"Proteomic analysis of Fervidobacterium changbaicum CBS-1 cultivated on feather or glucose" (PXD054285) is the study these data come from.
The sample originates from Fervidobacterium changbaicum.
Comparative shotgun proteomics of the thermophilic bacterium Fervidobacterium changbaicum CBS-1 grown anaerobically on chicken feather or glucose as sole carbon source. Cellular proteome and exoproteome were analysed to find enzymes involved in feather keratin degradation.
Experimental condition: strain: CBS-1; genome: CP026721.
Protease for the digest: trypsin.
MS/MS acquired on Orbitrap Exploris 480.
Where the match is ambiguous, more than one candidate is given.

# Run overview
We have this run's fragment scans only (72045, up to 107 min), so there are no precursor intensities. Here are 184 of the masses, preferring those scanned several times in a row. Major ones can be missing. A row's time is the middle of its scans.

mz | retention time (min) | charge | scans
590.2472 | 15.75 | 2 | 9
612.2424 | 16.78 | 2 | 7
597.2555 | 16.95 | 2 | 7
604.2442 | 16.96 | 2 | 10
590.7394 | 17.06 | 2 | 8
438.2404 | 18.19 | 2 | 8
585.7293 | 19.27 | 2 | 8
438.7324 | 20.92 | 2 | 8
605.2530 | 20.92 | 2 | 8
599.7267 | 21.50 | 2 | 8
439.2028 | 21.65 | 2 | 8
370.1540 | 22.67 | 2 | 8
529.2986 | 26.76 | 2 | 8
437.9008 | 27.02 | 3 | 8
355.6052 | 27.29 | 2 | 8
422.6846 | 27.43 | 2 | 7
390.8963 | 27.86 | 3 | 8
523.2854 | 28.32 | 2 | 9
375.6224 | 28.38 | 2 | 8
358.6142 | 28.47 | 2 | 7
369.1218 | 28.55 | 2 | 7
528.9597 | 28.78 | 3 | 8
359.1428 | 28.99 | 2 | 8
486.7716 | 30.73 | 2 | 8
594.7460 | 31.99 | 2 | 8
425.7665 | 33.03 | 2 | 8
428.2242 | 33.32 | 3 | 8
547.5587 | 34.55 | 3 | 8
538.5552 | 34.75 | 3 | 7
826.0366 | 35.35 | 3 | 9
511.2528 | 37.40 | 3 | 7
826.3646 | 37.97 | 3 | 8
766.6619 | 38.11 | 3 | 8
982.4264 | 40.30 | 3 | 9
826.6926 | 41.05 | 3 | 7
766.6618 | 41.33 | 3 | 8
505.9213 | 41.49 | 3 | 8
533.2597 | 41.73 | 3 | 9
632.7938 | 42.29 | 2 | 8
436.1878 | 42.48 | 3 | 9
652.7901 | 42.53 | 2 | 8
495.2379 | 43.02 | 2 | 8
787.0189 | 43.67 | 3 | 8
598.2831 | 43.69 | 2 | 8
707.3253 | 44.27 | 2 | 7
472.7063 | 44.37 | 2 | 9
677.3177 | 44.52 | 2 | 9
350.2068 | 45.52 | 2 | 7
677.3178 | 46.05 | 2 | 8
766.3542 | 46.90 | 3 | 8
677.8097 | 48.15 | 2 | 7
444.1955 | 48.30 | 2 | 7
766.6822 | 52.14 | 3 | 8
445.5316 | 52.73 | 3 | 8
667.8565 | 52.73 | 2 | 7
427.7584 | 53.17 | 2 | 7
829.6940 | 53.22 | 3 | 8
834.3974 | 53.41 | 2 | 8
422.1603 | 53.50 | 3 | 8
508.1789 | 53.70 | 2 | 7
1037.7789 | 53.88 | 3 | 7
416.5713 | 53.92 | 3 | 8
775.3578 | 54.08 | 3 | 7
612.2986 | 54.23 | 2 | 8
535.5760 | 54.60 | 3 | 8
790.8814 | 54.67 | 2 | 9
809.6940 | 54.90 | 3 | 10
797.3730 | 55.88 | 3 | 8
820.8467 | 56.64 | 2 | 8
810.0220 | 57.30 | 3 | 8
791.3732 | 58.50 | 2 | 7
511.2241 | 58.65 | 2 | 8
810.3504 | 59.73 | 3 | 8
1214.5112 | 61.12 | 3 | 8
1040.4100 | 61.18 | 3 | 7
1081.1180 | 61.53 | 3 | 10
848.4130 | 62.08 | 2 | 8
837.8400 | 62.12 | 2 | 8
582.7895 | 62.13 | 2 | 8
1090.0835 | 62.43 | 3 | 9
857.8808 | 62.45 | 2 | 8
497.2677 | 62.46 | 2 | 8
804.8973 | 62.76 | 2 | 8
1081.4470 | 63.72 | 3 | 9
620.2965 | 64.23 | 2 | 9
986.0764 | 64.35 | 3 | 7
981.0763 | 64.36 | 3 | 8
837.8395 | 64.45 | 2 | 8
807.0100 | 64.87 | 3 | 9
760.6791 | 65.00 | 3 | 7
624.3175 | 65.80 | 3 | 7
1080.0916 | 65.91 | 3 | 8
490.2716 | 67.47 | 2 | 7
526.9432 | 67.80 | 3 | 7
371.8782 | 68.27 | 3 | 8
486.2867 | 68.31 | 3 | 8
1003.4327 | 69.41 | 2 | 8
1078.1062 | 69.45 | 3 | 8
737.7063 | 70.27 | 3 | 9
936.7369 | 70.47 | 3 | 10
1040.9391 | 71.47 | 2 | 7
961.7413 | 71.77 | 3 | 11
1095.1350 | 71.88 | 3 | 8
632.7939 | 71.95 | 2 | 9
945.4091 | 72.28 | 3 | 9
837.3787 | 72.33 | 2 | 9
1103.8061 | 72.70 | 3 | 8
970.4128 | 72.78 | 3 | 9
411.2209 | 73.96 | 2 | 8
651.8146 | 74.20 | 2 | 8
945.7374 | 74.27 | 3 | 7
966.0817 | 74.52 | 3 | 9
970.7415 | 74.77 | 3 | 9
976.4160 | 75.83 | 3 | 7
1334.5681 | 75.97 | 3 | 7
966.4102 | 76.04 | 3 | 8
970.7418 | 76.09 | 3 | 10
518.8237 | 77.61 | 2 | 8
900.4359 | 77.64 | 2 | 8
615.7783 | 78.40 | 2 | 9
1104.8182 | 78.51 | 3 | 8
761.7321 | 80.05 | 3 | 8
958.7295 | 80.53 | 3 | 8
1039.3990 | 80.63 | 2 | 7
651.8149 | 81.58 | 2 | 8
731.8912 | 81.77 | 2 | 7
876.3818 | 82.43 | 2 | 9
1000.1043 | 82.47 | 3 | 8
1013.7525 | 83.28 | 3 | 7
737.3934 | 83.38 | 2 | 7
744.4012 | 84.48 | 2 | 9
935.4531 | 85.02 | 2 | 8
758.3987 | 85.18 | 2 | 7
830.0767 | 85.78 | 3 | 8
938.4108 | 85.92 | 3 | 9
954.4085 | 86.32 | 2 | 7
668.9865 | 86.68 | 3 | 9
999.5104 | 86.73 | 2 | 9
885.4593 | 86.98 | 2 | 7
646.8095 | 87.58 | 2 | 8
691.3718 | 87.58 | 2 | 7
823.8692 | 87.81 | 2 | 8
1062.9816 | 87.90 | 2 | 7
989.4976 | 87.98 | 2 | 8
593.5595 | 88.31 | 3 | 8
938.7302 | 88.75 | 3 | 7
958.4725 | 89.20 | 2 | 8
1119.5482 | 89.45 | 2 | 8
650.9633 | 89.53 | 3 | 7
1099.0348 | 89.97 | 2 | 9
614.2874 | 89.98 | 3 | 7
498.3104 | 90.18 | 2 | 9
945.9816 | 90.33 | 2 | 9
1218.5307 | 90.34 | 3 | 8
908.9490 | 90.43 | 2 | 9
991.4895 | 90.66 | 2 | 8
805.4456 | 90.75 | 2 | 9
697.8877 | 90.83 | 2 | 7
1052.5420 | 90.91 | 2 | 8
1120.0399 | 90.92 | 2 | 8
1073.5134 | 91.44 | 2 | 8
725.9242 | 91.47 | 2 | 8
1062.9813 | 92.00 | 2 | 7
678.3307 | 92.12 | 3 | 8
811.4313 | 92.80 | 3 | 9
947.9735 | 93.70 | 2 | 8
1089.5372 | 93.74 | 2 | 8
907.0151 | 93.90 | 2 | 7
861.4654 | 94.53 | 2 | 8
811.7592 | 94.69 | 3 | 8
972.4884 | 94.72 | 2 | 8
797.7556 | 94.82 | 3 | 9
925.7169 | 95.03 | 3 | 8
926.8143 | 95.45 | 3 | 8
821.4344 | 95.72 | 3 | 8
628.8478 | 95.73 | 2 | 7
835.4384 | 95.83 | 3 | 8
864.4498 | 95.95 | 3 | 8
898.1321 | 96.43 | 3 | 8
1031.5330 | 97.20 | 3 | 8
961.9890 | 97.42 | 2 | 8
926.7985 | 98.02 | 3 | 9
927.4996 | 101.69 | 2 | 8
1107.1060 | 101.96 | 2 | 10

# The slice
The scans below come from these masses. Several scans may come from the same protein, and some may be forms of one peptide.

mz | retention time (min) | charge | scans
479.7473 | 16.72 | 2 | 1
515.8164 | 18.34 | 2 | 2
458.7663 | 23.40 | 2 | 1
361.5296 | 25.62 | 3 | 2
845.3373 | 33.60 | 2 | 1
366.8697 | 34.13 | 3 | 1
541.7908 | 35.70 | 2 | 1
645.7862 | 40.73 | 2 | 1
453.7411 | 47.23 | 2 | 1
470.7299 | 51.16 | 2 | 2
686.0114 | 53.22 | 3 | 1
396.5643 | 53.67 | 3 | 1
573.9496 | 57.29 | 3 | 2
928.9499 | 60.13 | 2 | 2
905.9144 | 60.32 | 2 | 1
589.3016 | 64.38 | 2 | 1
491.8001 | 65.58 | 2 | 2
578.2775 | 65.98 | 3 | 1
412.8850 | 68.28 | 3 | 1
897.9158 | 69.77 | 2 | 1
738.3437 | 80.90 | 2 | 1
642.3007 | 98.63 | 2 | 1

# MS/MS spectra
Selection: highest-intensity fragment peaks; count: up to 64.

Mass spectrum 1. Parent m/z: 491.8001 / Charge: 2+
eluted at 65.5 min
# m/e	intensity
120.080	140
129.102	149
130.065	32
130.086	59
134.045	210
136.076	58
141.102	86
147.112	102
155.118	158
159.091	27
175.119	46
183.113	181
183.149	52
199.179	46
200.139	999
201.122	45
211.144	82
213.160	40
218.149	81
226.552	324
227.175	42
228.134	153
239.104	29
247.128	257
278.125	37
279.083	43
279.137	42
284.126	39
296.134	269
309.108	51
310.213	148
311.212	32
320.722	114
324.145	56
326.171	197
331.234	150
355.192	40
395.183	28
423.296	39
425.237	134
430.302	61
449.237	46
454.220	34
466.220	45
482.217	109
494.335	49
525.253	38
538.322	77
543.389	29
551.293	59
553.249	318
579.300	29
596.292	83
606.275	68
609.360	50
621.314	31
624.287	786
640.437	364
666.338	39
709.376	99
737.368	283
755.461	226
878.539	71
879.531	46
Matched peaks: 129.102 (y1-H2O) | 130.086 (y1-NH3) | 147.112 (y1) | 200.139 (a2) | 201.122 (y2-NH3) | 218.149 (y2) | 228.134 (b2) | 310.213 (internal PLV) | 320.722 (y6²⁺) | 326.171 (internal IDP) | 331.234 (y3) | 423.296 (internal PLVL) | 425.237 (internal DPLV) | 430.302 (y4) | 494.335 (internal PLVLA) | 543.389 (y5) | 640.437 (y6) | 755.461 (y7)
Shortlist:
  NIDPLVLAK	0.99

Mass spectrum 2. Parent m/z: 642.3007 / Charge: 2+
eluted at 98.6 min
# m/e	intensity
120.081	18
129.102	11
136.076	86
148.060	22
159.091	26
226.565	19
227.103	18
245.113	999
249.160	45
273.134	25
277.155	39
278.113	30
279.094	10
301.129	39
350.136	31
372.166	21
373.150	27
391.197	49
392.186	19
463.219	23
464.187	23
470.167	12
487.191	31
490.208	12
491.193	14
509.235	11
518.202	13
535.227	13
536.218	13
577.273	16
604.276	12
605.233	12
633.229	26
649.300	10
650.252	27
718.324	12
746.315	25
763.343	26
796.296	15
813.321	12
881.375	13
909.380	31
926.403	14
Matched peaks: 136.076 (Imm-Y) | 148.060 (y1) | 159.091 (Imm-W) | 227.103 (y2-H2O) | 245.113 (y2) | 249.160 (a2) | 273.134 (internal NW-CO) | 277.155 (b2) | 278.113 (internal YN) | 301.129 (internal NW) | 350.136 (internal ADY) | 372.166 (internal NWA) | 373.150 (internal WAD) | 391.197 (b3) | 463.219 (internal ADYI) | 487.191 (internal NWAD) | 535.227 (internal YNWA) | 577.273 (b4) | 746.315 (b6-NH3) | 763.343 (b6) | 909.380 (b7-NH3) | 926.403 (b7)
Shortlist:
  IYNWADYIPE	0.99

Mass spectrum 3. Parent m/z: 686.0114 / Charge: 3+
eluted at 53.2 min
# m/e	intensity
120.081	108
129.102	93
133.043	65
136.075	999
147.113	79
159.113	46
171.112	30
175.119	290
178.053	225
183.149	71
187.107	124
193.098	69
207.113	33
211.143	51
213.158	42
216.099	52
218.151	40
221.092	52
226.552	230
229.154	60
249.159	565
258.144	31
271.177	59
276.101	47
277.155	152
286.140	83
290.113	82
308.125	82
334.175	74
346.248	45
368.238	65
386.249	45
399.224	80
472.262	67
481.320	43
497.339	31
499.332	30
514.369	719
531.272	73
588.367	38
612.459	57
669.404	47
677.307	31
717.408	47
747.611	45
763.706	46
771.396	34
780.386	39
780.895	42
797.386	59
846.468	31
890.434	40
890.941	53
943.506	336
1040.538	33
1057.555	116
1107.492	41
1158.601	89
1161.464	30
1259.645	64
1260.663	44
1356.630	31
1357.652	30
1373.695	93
Matched peaks: 129.102 (y1-H2O) | 136.075 (Imm-Y) | 147.113 (y1) | 159.113 (internal SV-CO) | 171.112 (internal LG) | 187.107 (internal SV) | 193.098 (internal GY-CO) | 216.099 (internal NT) | 218.151 (y2) | 221.092 (internal GY) | 249.159 (a2) | 258.144 (internal EK) | 277.155 (b2) | 290.113 (internal GYS-H2O) | 308.125 (internal GYS) | 334.175 (b3) | 346.248 (y3) | 472.262 (y8²⁺) | 588.367 (y5) | 717.408 (y6) | 771.396 (y14-H2O²⁺) | 780.386 (y14²⁺) | 797.386 (b7) | 846.468 (y7) | 890.434 (y16²⁺) | 890.941 (y16²⁺+i) | 943.506 (y8) | 1040.538 (y9-NH3) | 1057.555 (y9) | 1158.601 (y10) | 1259.645 (y11) | 1373.695 (y12)
Shortlist:
  YLGYSVNTTNPEEIEKAK	0.99

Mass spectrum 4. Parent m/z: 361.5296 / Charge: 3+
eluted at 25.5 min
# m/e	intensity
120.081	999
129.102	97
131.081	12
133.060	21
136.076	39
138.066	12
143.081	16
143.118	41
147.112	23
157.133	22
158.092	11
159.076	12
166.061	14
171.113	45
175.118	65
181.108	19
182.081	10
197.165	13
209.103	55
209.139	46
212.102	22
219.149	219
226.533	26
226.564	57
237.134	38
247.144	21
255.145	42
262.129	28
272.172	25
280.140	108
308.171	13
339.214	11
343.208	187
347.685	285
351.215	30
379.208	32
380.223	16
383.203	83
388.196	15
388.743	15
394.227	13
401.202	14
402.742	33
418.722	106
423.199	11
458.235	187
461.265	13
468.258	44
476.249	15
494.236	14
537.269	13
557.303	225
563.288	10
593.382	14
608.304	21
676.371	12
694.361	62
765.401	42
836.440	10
Matched peaks: 129.102 (y1-H2O) | 147.112 (y1) | 308.171 (b3) | 351.215 (a4) | 379.208 (b4) | 383.203 (b7²⁺) | 765.401 (b7)
Shortlist:
  HGLAVTWNGK	0.90

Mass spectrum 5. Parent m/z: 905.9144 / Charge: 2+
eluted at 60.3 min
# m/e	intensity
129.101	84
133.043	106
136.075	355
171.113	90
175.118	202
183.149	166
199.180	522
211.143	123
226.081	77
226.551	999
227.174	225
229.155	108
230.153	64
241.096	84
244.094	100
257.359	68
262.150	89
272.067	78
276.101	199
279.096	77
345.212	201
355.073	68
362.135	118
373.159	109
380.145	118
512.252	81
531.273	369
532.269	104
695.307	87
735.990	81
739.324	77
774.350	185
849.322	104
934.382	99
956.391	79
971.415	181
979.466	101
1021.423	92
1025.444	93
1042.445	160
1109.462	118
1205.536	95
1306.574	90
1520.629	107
Matched peaks: 129.101 (y1-H2O) | 136.075 (Imm-Y) | 199.180 (a2) | 227.174 (b2) | 362.135 (internal YDT-H2O) | 380.145 (internal YDT) | 512.252 (y4) | 971.415 (y8) | 1025.444 (y9-NH3) | 1042.445 (y9) | 1205.536 (y10) | 1306.574 (y11)
Shortlist:
  IIYDTYASNEEM[+15.9949]FAK	0.90

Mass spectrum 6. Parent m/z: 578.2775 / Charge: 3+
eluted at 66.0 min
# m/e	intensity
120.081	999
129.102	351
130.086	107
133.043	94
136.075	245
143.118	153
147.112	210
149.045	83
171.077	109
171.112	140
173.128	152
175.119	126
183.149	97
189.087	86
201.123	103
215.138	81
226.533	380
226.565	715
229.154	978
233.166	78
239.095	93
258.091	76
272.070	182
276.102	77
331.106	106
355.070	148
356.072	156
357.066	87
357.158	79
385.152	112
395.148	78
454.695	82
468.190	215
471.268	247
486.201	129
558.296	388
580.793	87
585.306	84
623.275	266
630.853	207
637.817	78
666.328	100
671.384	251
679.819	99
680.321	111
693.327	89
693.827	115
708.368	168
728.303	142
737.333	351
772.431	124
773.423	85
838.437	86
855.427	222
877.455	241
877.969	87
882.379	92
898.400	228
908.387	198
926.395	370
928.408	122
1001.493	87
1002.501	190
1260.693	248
Matched peaks: 120.081 (Imm-F) | 129.102 (y1-H2O) | 130.086 (y1-NH3) | 147.112 (y1) | 189.087 (a2) | 580.793 (y9²⁺) | 637.817 (y10²⁺) | 693.327 (y11-H2O²⁺) | 693.827 (y11-NH3²⁺) | 708.368 (y5) | 855.427 (y6) | 1002.501 (y7)
Shortlist:
  ESIENGTFFEFREK	0.90

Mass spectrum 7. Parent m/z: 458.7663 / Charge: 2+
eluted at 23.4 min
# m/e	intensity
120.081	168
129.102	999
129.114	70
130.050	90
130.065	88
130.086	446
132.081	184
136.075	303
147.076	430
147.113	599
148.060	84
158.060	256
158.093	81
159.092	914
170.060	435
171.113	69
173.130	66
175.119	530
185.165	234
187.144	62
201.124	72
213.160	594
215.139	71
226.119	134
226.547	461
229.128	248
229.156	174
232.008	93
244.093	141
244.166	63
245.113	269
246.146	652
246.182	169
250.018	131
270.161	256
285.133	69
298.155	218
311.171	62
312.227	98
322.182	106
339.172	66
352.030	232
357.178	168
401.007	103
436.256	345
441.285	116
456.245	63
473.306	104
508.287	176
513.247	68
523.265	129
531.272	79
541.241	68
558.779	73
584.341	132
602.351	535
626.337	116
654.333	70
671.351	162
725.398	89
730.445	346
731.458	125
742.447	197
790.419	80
Matched peaks: 129.102 (y1-H2O) | 130.086 (y1-NH3) | 147.113 (y1) | 159.092 (Imm-W) | 229.156 (y2-NH3) | 246.182 (y2) | 298.155 (b2-NH3) | 357.178 (internal ENI) | 456.245 (internal ENIV) | 473.306 (y4) | 541.241 (b4-NH3) | 584.341 (y5-H2O) | 602.351 (y5) | 671.351 (b5) | 730.445 (y6)
Shortlist:
  WKENIVK	0.99

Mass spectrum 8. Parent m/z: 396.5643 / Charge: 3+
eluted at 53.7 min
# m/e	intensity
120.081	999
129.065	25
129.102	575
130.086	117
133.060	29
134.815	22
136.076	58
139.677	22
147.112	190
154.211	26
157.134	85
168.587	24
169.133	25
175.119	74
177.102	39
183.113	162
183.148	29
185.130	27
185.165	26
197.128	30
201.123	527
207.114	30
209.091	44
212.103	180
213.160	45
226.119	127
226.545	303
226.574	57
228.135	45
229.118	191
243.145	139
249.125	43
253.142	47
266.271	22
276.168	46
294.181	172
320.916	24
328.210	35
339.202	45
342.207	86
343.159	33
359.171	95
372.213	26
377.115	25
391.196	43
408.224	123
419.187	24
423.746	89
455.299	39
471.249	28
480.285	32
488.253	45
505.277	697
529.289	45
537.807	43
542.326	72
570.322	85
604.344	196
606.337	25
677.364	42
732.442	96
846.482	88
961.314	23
Matched peaks: 120.081 (Imm-F) | 129.102 (y1-H2O) | 130.086 (y1-NH3) | 147.112 (y1) | 169.133 (internal VP-CO) | 197.128 (internal VP) | 201.123 (a2) | 212.103 (internal PN) | 228.135 (internal LN) | 229.118 (b2) | 243.145 (internal NK) | 253.142 (y4²⁺) | 276.168 (y2-H2O) | 294.181 (y2) | 343.159 (internal DLN) | 359.171 (internal PNF) | 391.196 (y3-NH3) | 408.224 (y3) | 423.746 (y7²⁺) | 455.299 (internal LNKV) | 480.285 (y8²⁺) | 488.253 (y4-NH3) | 505.277 (y4) | 529.289 (y9-NH3²⁺) | 604.344 (y5) | 732.442 (y6) | 846.482 (y7)
Shortlist:
  LDLNKVPNFK	0.99

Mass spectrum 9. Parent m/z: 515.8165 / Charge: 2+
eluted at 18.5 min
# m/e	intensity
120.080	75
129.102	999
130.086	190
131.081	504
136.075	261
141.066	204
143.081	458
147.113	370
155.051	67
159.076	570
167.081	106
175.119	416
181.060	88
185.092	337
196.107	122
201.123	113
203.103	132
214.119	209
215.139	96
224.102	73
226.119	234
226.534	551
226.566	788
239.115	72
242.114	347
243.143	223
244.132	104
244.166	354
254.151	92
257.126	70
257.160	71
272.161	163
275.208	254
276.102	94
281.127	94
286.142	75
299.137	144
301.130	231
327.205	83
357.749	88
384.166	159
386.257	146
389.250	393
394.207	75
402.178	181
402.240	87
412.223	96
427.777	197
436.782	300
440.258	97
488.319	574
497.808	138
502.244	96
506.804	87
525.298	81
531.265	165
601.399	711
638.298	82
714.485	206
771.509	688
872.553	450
Matched peaks: 129.102 (y1-H2O) | 130.086 (y1-NH3) | 131.081 (a2) | 141.066 (b2-H2O) | 147.113 (y1) | 159.076 (b2) | 185.092 (internal TT-H2O) | 203.103 (internal TT) | 214.119 (internal VN) | 242.114 (b3-H2O) | 243.143 (internal NK) | 254.151 (internal TGL-H2O) | 272.161 (internal TGL) | 275.208 (y2) | 299.137 (b4-H2O) | 357.749 (y6²⁺) | 386.257 (y7²⁺) | 389.250 (y3) | 412.223 (b5-H2O) | 427.777 (y8-H2O²⁺) | 436.782 (y8²⁺) | 488.319 (y4) | 525.298 (b6-H2O) | 601.399 (y5) | 714.485 (y6) | 771.509 (y7) | 872.553 (y8)
Shortlist:
  GTTGLIVNKK	0.99

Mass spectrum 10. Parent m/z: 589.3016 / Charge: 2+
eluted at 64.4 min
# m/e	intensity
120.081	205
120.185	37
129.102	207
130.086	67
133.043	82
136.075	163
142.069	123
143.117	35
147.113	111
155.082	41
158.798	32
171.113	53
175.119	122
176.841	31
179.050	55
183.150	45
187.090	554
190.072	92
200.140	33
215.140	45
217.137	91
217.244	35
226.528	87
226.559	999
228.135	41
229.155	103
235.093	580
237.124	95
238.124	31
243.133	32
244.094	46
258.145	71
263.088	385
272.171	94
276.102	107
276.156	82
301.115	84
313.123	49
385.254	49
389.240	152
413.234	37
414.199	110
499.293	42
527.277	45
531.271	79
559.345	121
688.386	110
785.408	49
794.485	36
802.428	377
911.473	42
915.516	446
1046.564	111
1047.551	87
Matched peaks: 129.102 (y1-H2O) | 130.086 (y1-NH3) | 147.113 (y1) | 235.093 (a2) | 258.145 (y2-H2O) | 263.088 (b2) | 276.156 (y2) | 301.115 (internal NEG) | 389.240 (y3) | 414.199 (internal INEG) | 559.345 (y5) | 688.386 (y6) | 785.408 (y7-NH3) | 802.428 (y7) | 915.516 (y8) | 1046.564 (y9)
Shortlist:
  MMINEGLLEK	0.99

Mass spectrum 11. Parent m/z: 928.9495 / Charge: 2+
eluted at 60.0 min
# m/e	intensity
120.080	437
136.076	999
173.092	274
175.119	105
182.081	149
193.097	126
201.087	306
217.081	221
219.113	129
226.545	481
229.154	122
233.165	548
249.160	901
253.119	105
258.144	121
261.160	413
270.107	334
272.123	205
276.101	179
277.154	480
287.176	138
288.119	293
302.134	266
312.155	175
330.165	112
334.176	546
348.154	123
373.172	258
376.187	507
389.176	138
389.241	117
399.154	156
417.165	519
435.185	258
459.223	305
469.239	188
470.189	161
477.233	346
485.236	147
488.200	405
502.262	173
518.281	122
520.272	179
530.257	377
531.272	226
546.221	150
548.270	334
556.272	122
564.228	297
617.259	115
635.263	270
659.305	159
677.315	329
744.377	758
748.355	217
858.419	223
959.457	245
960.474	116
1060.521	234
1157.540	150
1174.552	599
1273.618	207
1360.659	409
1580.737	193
Relative to scan 3, the neutral mass is about 199.13 Da lighter. Shared peaks include that scan's b2 and b3. Moved by the same mass: that scan's y5 to 389.241 (y3 here), y6 to 518.281 (y4 here), y8 to 744.377 (y6 here), y9 to 858.419 (y7 here), y10 to 959.457 (y8 here).
Matched peaks: 136.076 (Imm-Y) | 249.160 (a2) | 258.144 (y2-H2O) | 277.154 (b2) | 334.176 (b3) | 389.241 (y3) | 470.189 (internal NPEE) | 518.281 (y4) | 744.377 (y6) | 858.419 (y7) | 959.457 (y8) | 1060.521 (y9) | 1157.540 (y10-NH3) | 1174.552 (y10) | 1273.618 (y11) | 1360.659 (y12) | 1580.737 (y14)
Shortlist:
  YLGYSVNTTNPEEIEK	0.99

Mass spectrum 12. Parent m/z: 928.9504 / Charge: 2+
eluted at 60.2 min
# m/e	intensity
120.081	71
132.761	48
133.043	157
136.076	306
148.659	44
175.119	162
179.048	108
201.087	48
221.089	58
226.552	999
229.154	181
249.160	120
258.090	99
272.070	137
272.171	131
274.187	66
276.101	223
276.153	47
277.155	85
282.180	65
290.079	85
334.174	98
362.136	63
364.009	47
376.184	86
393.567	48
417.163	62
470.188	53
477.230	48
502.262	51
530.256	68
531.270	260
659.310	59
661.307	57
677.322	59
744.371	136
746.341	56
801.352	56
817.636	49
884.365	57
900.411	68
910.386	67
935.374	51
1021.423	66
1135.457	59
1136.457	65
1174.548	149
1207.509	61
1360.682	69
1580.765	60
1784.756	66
Same precursor as scan 11 and at about the same time. The peaks in common include scan 11's b2, b3, y6, y10 and y14.
Matched peaks: 136.076 (Imm-Y) | 249.160 (a2) | 276.153 (y2) | 277.155 (b2) | 334.174 (b3) | 744.371 (y6) | 1174.548 (y10) | 1580.765 (y14)
Shortlist:
  YLGYSVNTTNPEEIEK	0.90

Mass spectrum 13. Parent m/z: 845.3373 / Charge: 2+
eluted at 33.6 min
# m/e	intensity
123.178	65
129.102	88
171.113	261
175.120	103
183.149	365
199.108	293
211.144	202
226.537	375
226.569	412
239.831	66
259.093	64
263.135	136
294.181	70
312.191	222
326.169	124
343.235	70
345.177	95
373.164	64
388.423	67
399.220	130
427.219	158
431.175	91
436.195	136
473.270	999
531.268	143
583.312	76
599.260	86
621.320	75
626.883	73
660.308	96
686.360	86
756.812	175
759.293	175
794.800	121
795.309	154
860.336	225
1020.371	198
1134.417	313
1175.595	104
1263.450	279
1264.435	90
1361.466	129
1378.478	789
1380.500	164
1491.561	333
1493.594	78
Matched peaks: 171.113 (a2) | 175.120 (y1) | 183.149 (internal PI-CO) | 199.108 (b2) | 211.144 (internal PI) | 294.181 (b3-H2O) | 312.191 (b3) | 326.169 (internal PID) | 399.220 (a4) | 427.219 (b4) | 436.195 (y3) | 599.260 (y4) | 759.293 (y5) | 794.800 (y12²⁺) | 860.336 (y6) | 1020.371 (y7) | 1134.417 (y8) | 1263.450 (y9) | 1361.466 (y10-NH3) | 1378.478 (y10) | 1491.561 (y11)
Shortlist:
  TPIDENC[+57.0215]TC[+57.0215]YTC[+57.0215]R	0.99

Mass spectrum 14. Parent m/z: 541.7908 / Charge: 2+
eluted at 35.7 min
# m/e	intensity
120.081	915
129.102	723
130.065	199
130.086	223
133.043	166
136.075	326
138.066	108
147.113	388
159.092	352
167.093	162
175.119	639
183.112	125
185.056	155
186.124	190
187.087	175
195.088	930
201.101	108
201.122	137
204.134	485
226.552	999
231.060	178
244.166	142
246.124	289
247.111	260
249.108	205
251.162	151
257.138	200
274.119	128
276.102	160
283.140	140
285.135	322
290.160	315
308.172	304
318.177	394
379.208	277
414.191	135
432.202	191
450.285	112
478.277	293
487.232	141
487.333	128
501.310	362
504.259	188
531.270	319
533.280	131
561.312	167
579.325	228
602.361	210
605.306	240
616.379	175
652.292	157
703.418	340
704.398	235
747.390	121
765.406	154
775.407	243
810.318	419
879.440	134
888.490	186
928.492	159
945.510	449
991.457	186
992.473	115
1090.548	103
The same neutral mass as scan 4, in a different charge state, but 10 min later. Recurring here: scan 4's b3, b4, b7 and y1.
Matched peaks: 129.102 (y1-H2O) | 130.086 (y1-NH3) | 147.113 (y1) | 159.092 (Imm-W) | 167.093 (a2) | 186.124 (y2-H2O) | 195.088 (b2) | 204.134 (y2) | 290.160 (b3-H2O) | 308.172 (b3) | 318.177 (y3) | 379.208 (b4) | 450.285 (a5) | 478.277 (b5) | 487.232 (y4-NH3) | 504.259 (y4) | 533.280 (prec-NH3²⁺) | 561.312 (b6-H2O) | 579.325 (b6) | 605.306 (y5) | 747.390 (b7-H2O) | 765.406 (b7) | 775.407 (y7) | 879.440 (b8) | 888.490 (y8) | 928.492 (y9-NH3) | 945.510 (y9)
Shortlist:
  HGLAVTWNGK	0.99
Looks chimeric with: HFFVVGGC[+57.0215]DTPTKR (3+), giving 175.119 (y1) | 285.135 (b2) | 432.202 (b3) | 531.270 (b4) | 602.361 (y5) | 991.457 (y9)

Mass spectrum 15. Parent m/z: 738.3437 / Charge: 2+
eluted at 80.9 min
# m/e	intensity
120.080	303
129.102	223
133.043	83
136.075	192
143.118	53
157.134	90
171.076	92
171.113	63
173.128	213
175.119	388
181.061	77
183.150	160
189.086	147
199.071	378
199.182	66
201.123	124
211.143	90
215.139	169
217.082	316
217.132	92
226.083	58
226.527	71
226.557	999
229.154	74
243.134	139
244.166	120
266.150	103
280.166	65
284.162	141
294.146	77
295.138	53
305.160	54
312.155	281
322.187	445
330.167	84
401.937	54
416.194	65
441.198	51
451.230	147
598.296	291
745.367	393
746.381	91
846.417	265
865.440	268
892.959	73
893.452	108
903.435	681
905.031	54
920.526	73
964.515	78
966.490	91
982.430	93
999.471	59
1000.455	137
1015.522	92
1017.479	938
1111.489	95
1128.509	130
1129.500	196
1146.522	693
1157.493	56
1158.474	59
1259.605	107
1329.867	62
Against scan 6, the neutral mass is about 257.14 Da lighter. Shifted by that mass: scan 6's y5 to 451.230 (y3 here), y6 to 598.296 (y4 here), y7 to 745.367 (y5 here).
Matched peaks: 120.080 (Imm-F) | 173.128 (internal SI-CO) | 175.119 (y1) | 189.086 (a2) | 199.071 (b2-H2O) | 201.123 (internal SI) | 215.139 (internal IE-CO) | 217.082 (b2) | 243.134 (internal IE) | 305.160 (y2-NH3) | 312.155 (b3-H2O) | 322.187 (y2) | 330.167 (b3) | 441.198 (b4-H2O) | 451.230 (y3) | 598.296 (y4) | 745.367 (y5) | 846.417 (y6) | 903.435 (y7) | 999.471 (y8-H2O) | 1000.455 (y8-NH3) | 1017.479 (y8) | 1128.509 (y9-H2O) | 1129.500 (y9-NH3) | 1146.522 (y9) | 1259.605 (y10)
Shortlist:
  ESIENGTFFEFR	0.99

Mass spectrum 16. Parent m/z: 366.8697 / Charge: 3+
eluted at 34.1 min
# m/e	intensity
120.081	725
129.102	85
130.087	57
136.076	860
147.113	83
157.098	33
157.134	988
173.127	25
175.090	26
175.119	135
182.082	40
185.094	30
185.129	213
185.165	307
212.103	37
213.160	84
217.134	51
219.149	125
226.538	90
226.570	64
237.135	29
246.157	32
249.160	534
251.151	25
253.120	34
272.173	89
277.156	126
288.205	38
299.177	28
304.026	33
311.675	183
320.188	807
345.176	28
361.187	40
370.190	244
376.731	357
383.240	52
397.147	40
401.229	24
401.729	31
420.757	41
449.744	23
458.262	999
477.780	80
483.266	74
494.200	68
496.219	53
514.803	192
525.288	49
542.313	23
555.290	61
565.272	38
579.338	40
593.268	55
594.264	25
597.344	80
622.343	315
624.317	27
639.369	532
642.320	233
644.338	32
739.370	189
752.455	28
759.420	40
Matched peaks: 120.081 (Imm-F) | 129.102 (y1-H2O) | 130.087 (y1-NH3) | 147.113 (y1) | 185.165 (a2) | 213.160 (b2) | 361.187 (y7-H2O²⁺) | 370.190 (y7²⁺) | 383.240 (y3) | 397.147 (internal SGDH) | 494.200 (internal PSGDH) | 555.290 (y5) | 593.268 (internal PSGDHV) | 642.320 (y6) | 739.370 (y7)
Shortlist:
  IVFPSGDHVK	0.90

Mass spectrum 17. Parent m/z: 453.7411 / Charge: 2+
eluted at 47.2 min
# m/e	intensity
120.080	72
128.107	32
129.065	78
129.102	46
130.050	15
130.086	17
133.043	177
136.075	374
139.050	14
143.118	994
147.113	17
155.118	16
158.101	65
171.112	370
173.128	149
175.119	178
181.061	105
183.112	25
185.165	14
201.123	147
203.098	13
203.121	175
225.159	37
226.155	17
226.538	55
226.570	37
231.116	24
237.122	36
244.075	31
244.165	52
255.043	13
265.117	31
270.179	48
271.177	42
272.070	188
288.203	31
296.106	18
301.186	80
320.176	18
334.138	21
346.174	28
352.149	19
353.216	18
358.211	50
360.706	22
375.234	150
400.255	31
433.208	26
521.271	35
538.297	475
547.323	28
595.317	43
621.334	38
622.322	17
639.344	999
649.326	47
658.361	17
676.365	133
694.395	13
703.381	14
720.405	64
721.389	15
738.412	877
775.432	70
Matched peaks: 120.080 (Imm-F) | 129.102 (y1-H2O) | 130.086 (y1-NH3) | 147.113 (y1) | 203.121 (a2) | 226.155 (y2-H2O) | 231.116 (b2) | 244.165 (y2) | 301.186 (y3) | 400.255 (y4) | 547.323 (y5) | 658.361 (y6-H2O) | 676.365 (y6) | 775.432 (y7)
Shortlist:
  MVEFVGPK	0.90

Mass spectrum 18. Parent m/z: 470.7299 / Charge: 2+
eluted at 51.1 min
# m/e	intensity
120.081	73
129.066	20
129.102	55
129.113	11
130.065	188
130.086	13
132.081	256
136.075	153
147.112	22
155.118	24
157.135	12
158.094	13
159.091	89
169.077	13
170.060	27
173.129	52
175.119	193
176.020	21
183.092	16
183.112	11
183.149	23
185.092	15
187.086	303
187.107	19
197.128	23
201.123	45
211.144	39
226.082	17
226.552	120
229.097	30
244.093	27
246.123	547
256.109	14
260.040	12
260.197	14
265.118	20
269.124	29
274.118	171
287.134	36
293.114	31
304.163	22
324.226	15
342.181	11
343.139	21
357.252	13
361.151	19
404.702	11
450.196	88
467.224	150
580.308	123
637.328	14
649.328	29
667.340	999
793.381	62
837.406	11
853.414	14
Matched peaks: 129.113 (Imm-R) | 136.075 (Imm-Y) | 158.094 (y1-NH3) | 159.091 (Imm-W) | 173.129 (internal SI-CO) | 175.119 (y1) | 183.112 (internal SI-H2O) | 201.123 (internal SI) | 246.123 (a2) | 256.109 (b2-H2O) | 265.118 (internal YE-CO) | 274.118 (b2) | 287.134 (y2-NH3) | 293.114 (internal YE) | 304.163 (y2) | 343.139 (b3-H2O) | 361.151 (b3) | 450.196 (y3-NH3) | 467.224 (y3) | 580.308 (y4) | 649.328 (y5-H2O) | 667.340 (y5) | 853.414 (y6)
Shortlist:
  SWSIYER	0.99

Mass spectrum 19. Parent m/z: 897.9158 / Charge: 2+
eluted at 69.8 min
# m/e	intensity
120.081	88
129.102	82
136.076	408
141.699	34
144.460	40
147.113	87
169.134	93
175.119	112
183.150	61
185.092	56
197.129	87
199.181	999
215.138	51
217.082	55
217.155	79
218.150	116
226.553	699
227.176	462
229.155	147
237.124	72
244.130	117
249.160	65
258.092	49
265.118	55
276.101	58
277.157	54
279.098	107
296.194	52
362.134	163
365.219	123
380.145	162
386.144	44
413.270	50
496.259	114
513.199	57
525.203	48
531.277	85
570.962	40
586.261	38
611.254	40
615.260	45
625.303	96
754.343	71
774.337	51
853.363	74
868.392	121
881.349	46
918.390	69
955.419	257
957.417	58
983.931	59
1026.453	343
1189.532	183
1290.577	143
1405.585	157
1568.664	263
Compared with scan 5, the neutral mass is about 16.00 Da lighter. Recurring here: scan 5's b2. Shifted by that mass: that scan's y4 to 496.259, y8 to 955.419, y9 to 1026.453, y10 to 1189.532, y11 to 1290.577.
Matched peaks: 120.081 (Imm-F) | 129.102 (y1-H2O) | 136.076 (Imm-Y) | 147.113 (y1) | 199.181 (a2) | 217.082 (internal DT) | 218.150 (y2) | 227.176 (b2) | 237.124 (internal TY-CO) | 249.160 (internal IY-CO) | 265.118 (internal TY) | 277.157 (internal IY) | 279.098 (internal YD) | 362.134 (internal YDT-H2O) | 365.219 (y3) | 380.145 (internal YDT) | 496.259 (y4) | 586.261 (y10-H2O²⁺) | 625.303 (y5) | 754.343 (y6) | 868.392 (y7) | 955.419 (y8) | 1026.453 (y9) | 1189.532 (y10) | 1290.577 (y11) | 1405.585 (y12) | 1568.664 (y13)
Shortlist:
  IIYDTYASNEEMFAK	0.99

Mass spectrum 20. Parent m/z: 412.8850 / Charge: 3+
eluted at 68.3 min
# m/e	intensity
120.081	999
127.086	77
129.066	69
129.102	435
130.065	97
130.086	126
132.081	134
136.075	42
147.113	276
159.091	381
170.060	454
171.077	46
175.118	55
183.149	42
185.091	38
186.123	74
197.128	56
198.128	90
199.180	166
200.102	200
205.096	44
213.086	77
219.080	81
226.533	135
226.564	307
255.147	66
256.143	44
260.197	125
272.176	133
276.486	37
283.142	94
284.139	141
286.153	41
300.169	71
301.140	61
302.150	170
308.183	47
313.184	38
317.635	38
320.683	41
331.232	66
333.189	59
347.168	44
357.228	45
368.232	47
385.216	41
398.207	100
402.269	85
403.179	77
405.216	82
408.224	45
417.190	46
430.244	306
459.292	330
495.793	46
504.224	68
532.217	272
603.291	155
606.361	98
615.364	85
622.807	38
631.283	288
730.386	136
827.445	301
Matched peaks: 120.081 (Imm-F) | 129.102 (y1-H2O) | 130.086 (y1-NH3) | 147.113 (y1) | 200.102 (internal GAA) | 219.080 (a2) | 260.197 (y2) | 313.184 (internal GAAL) | 331.232 (y3) | 347.168 (internal FGAA) | 385.216 (internal REV) | 402.269 (y4) | 403.179 (b3) | 417.190 (internal MRE) | 459.292 (y5) | 495.793 (y9²⁺) | 504.224 (a4) | 532.217 (b4) | 603.291 (a5) | 606.361 (y6) | 631.283 (b5)
Shortlist:
  DMREVFGAALK	0.99

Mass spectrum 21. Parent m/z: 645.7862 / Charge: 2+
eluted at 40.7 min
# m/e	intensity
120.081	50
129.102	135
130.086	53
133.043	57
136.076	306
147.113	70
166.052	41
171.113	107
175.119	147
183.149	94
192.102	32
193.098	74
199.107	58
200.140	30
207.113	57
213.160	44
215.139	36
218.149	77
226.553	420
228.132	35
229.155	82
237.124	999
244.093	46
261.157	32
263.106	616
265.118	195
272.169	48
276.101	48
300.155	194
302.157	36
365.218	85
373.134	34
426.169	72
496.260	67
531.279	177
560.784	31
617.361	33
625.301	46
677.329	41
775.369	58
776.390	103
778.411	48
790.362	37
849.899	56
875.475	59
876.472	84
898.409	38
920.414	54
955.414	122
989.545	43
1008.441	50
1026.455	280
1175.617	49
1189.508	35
Against scan 19, the neutral mass is about 504.26 Da lighter. Shared peaks include that scan's y1, y2, y3, y4, y5, y8, y9 and y10.
Matched peaks: 120.081 (Imm-F) | 129.102 (y1-H2O) | 130.086 (y1-NH3) | 136.076 (Imm-Y) | 147.113 (y1) | 200.140 (y2-H2O) | 218.149 (y2) | 237.124 (a2) | 244.093 (internal NE) | 265.118 (b2) | 365.218 (y3) | 373.134 (internal NEE) | 496.260 (y4) | 625.301 (y5) | 955.414 (y8) | 1008.441 (y9-H2O) | 1026.455 (y9) | 1189.508 (y10)
Shortlist:
  TYASNEEMFAK	0.99

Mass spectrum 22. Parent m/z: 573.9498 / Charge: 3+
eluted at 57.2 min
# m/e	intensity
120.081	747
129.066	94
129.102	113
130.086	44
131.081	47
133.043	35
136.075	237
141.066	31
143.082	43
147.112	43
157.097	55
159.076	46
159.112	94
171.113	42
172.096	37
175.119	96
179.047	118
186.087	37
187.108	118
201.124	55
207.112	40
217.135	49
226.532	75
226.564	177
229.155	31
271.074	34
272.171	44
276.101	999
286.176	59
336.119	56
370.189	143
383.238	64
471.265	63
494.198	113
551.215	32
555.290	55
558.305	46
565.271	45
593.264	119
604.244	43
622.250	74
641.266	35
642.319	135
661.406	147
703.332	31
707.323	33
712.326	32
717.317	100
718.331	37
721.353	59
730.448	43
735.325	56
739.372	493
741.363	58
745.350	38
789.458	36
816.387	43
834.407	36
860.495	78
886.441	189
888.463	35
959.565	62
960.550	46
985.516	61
Compared with scan 16, the neutral mass is about 621.24 Da heavier. The peaks in common include that scan's y1, y3, y5, y6, y7 and y7²⁺. Shifted by that mass: scan 16's b2 to 834.407 (b9 here).
Matched peaks: 120.081 (Imm-F) | 129.066 (b2) | 129.102 (y1-H2O) | 130.086 (y1-NH3) | 131.081 (internal GT-CO) | 136.075 (Imm-Y) | 141.066 (internal GT-H2O) | 147.112 (y1) | 159.076 (internal GT) | 186.087 (b3) | 229.155 (y2-NH3) | 336.119 (internal GYD) | 370.189 (y7²⁺) | 383.238 (y3) | 494.198 (internal PSGDH) | 555.290 (y5) | 593.264 (internal PSGDHV) | 604.244 (b7-H2O) | 622.250 (b7) | 642.319 (y6) | 717.317 (b8-H2O) | 721.353 (y7-H2O) | 735.325 (b8) | 739.372 (y7) | 816.387 (b9-H2O) | 834.407 (b9) | 886.441 (y8) | 985.516 (y9)
Shortlist:
  AGGTGYDIVFPSGDHVK	0.99

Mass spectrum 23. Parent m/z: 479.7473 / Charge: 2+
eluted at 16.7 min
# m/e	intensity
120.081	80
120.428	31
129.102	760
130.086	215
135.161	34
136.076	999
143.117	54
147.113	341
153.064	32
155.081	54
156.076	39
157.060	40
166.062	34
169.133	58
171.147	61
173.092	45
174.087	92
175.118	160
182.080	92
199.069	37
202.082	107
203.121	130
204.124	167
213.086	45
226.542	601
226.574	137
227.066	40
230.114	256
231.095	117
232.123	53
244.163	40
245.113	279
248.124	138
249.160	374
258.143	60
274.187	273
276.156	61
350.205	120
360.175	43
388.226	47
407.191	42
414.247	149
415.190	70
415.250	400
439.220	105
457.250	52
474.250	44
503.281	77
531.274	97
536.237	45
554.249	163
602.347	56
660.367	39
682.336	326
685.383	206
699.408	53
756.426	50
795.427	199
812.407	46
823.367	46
Matched peaks: 129.102 (y1-H2O) | 130.086 (y1-NH3) | 136.076 (Imm-Y) | 147.113 (y1) | 249.160 (a2) | 258.143 (y2-H2O) | 276.156 (y2) | 388.226 (b3-NH3) | 407.191 (internal KDY) | 439.220 (y3) | 536.237 (y4-H2O) | 554.249 (y4) | 682.336 (y5) | 795.427 (y6)
Shortlist:
  YLKDYEK	0.99

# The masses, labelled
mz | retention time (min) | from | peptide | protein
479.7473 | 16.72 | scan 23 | YLKDYEK | Spermidine/putrescine ABC transporter substrate-binding protein (A0AAE5XCF3)
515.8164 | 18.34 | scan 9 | GTTGLIVNKK | Spermidine/putrescine ABC transporter substrate-binding protein (A0AAE5XCF3)
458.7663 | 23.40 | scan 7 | WKENIVK | Spermidine/putrescine ABC transporter substrate-binding protein (A0AAE5XCF3)
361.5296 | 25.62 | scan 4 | HGLAVTWNGK | tgt
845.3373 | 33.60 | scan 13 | TPIDENC[+57.0215]TC[+57.0215]YTC[+57.0215]R | tgt
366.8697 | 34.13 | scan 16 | IVFPSGDHVK | Spermidine/putrescine ABC transporter substrate-binding protein (A0AAE5XCF3)
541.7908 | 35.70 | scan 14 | HGLAVTWNGK | tgt
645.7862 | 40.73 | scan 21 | TYASNEEMFAK | Spermidine/putrescine ABC transporter substrate-binding protein (A0AAE5XCF3)
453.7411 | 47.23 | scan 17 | MVEFVGPK | tgt
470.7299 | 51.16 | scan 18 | SWSIYER | Spermidine/putrescine ABC transporter substrate-binding protein (A0AAE5XCF3)
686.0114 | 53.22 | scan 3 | YLGYSVNTTNPEEIEKAK | Spermidine/putrescine ABC transporter substrate-binding protein (A0AAE5XCF3)
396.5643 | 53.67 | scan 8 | LDLNKVPNFK | Spermidine/putrescine ABC transporter substrate-binding protein (A0AAE5XCF3)
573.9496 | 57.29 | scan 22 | AGGTGYDIVFPSGDHVK | Spermidine/putrescine ABC transporter substrate-binding protein (A0AAE5XCF3)
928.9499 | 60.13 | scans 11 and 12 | YLGYSVNTTNPEEIEK | Spermidine/putrescine ABC transporter substrate-binding protein (A0AAE5XCF3)
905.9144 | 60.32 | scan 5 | IIYDTYASNEEM[+15.9949]FAK | Spermidine/putrescine ABC transporter substrate-binding protein (A0AAE5XCF3)
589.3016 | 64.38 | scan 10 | MMINEGLLEK | Spermidine/putrescine ABC transporter substrate-binding protein (A0AAE5XCF3)
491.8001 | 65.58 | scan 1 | NIDPLVLAK | Spermidine/putrescine ABC transporter substrate-binding protein (A0AAE5XCF3)
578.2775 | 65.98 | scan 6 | ESIENGTFFEFREK | tgt
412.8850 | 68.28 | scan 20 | DMREVFGAALK | Spermidine/putrescine ABC transporter substrate-binding protein (A0AAE5XCF3)
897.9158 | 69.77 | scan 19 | IIYDTYASNEEMFAK | Spermidine/putrescine ABC transporter substrate-binding protein (A0AAE5XCF3)
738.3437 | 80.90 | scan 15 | ESIENGTFFEFR | tgt
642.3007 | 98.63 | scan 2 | IYNWADYIPE | Spermidine/putrescine ABC transporter substrate-binding protein (A0AAE5XCF3)

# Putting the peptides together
- Scans 1, 2, 3, 5, 7, 8, 9, 10, 11, 12, 16, 18, 19, 20, 21, 22 and 23: 15 peptides of Spermidine/putrescine ABC transporter substrate-binding protein (CBS1_06005, A0AAE5XCF3). These scans cover residues 21-30, 44-58, 61-106, 122-145, 157-185 and 191-197 of its 331 residues.
- Scans 4, 6, 13, 14, 15 and 17: 5 peptides of Queuine tRNA-ribosyltransferase (tgt, A0ABX5QSM2). These scans cover residues 229-236, 276-285, 298-310 and 349-362 of its 372 residues.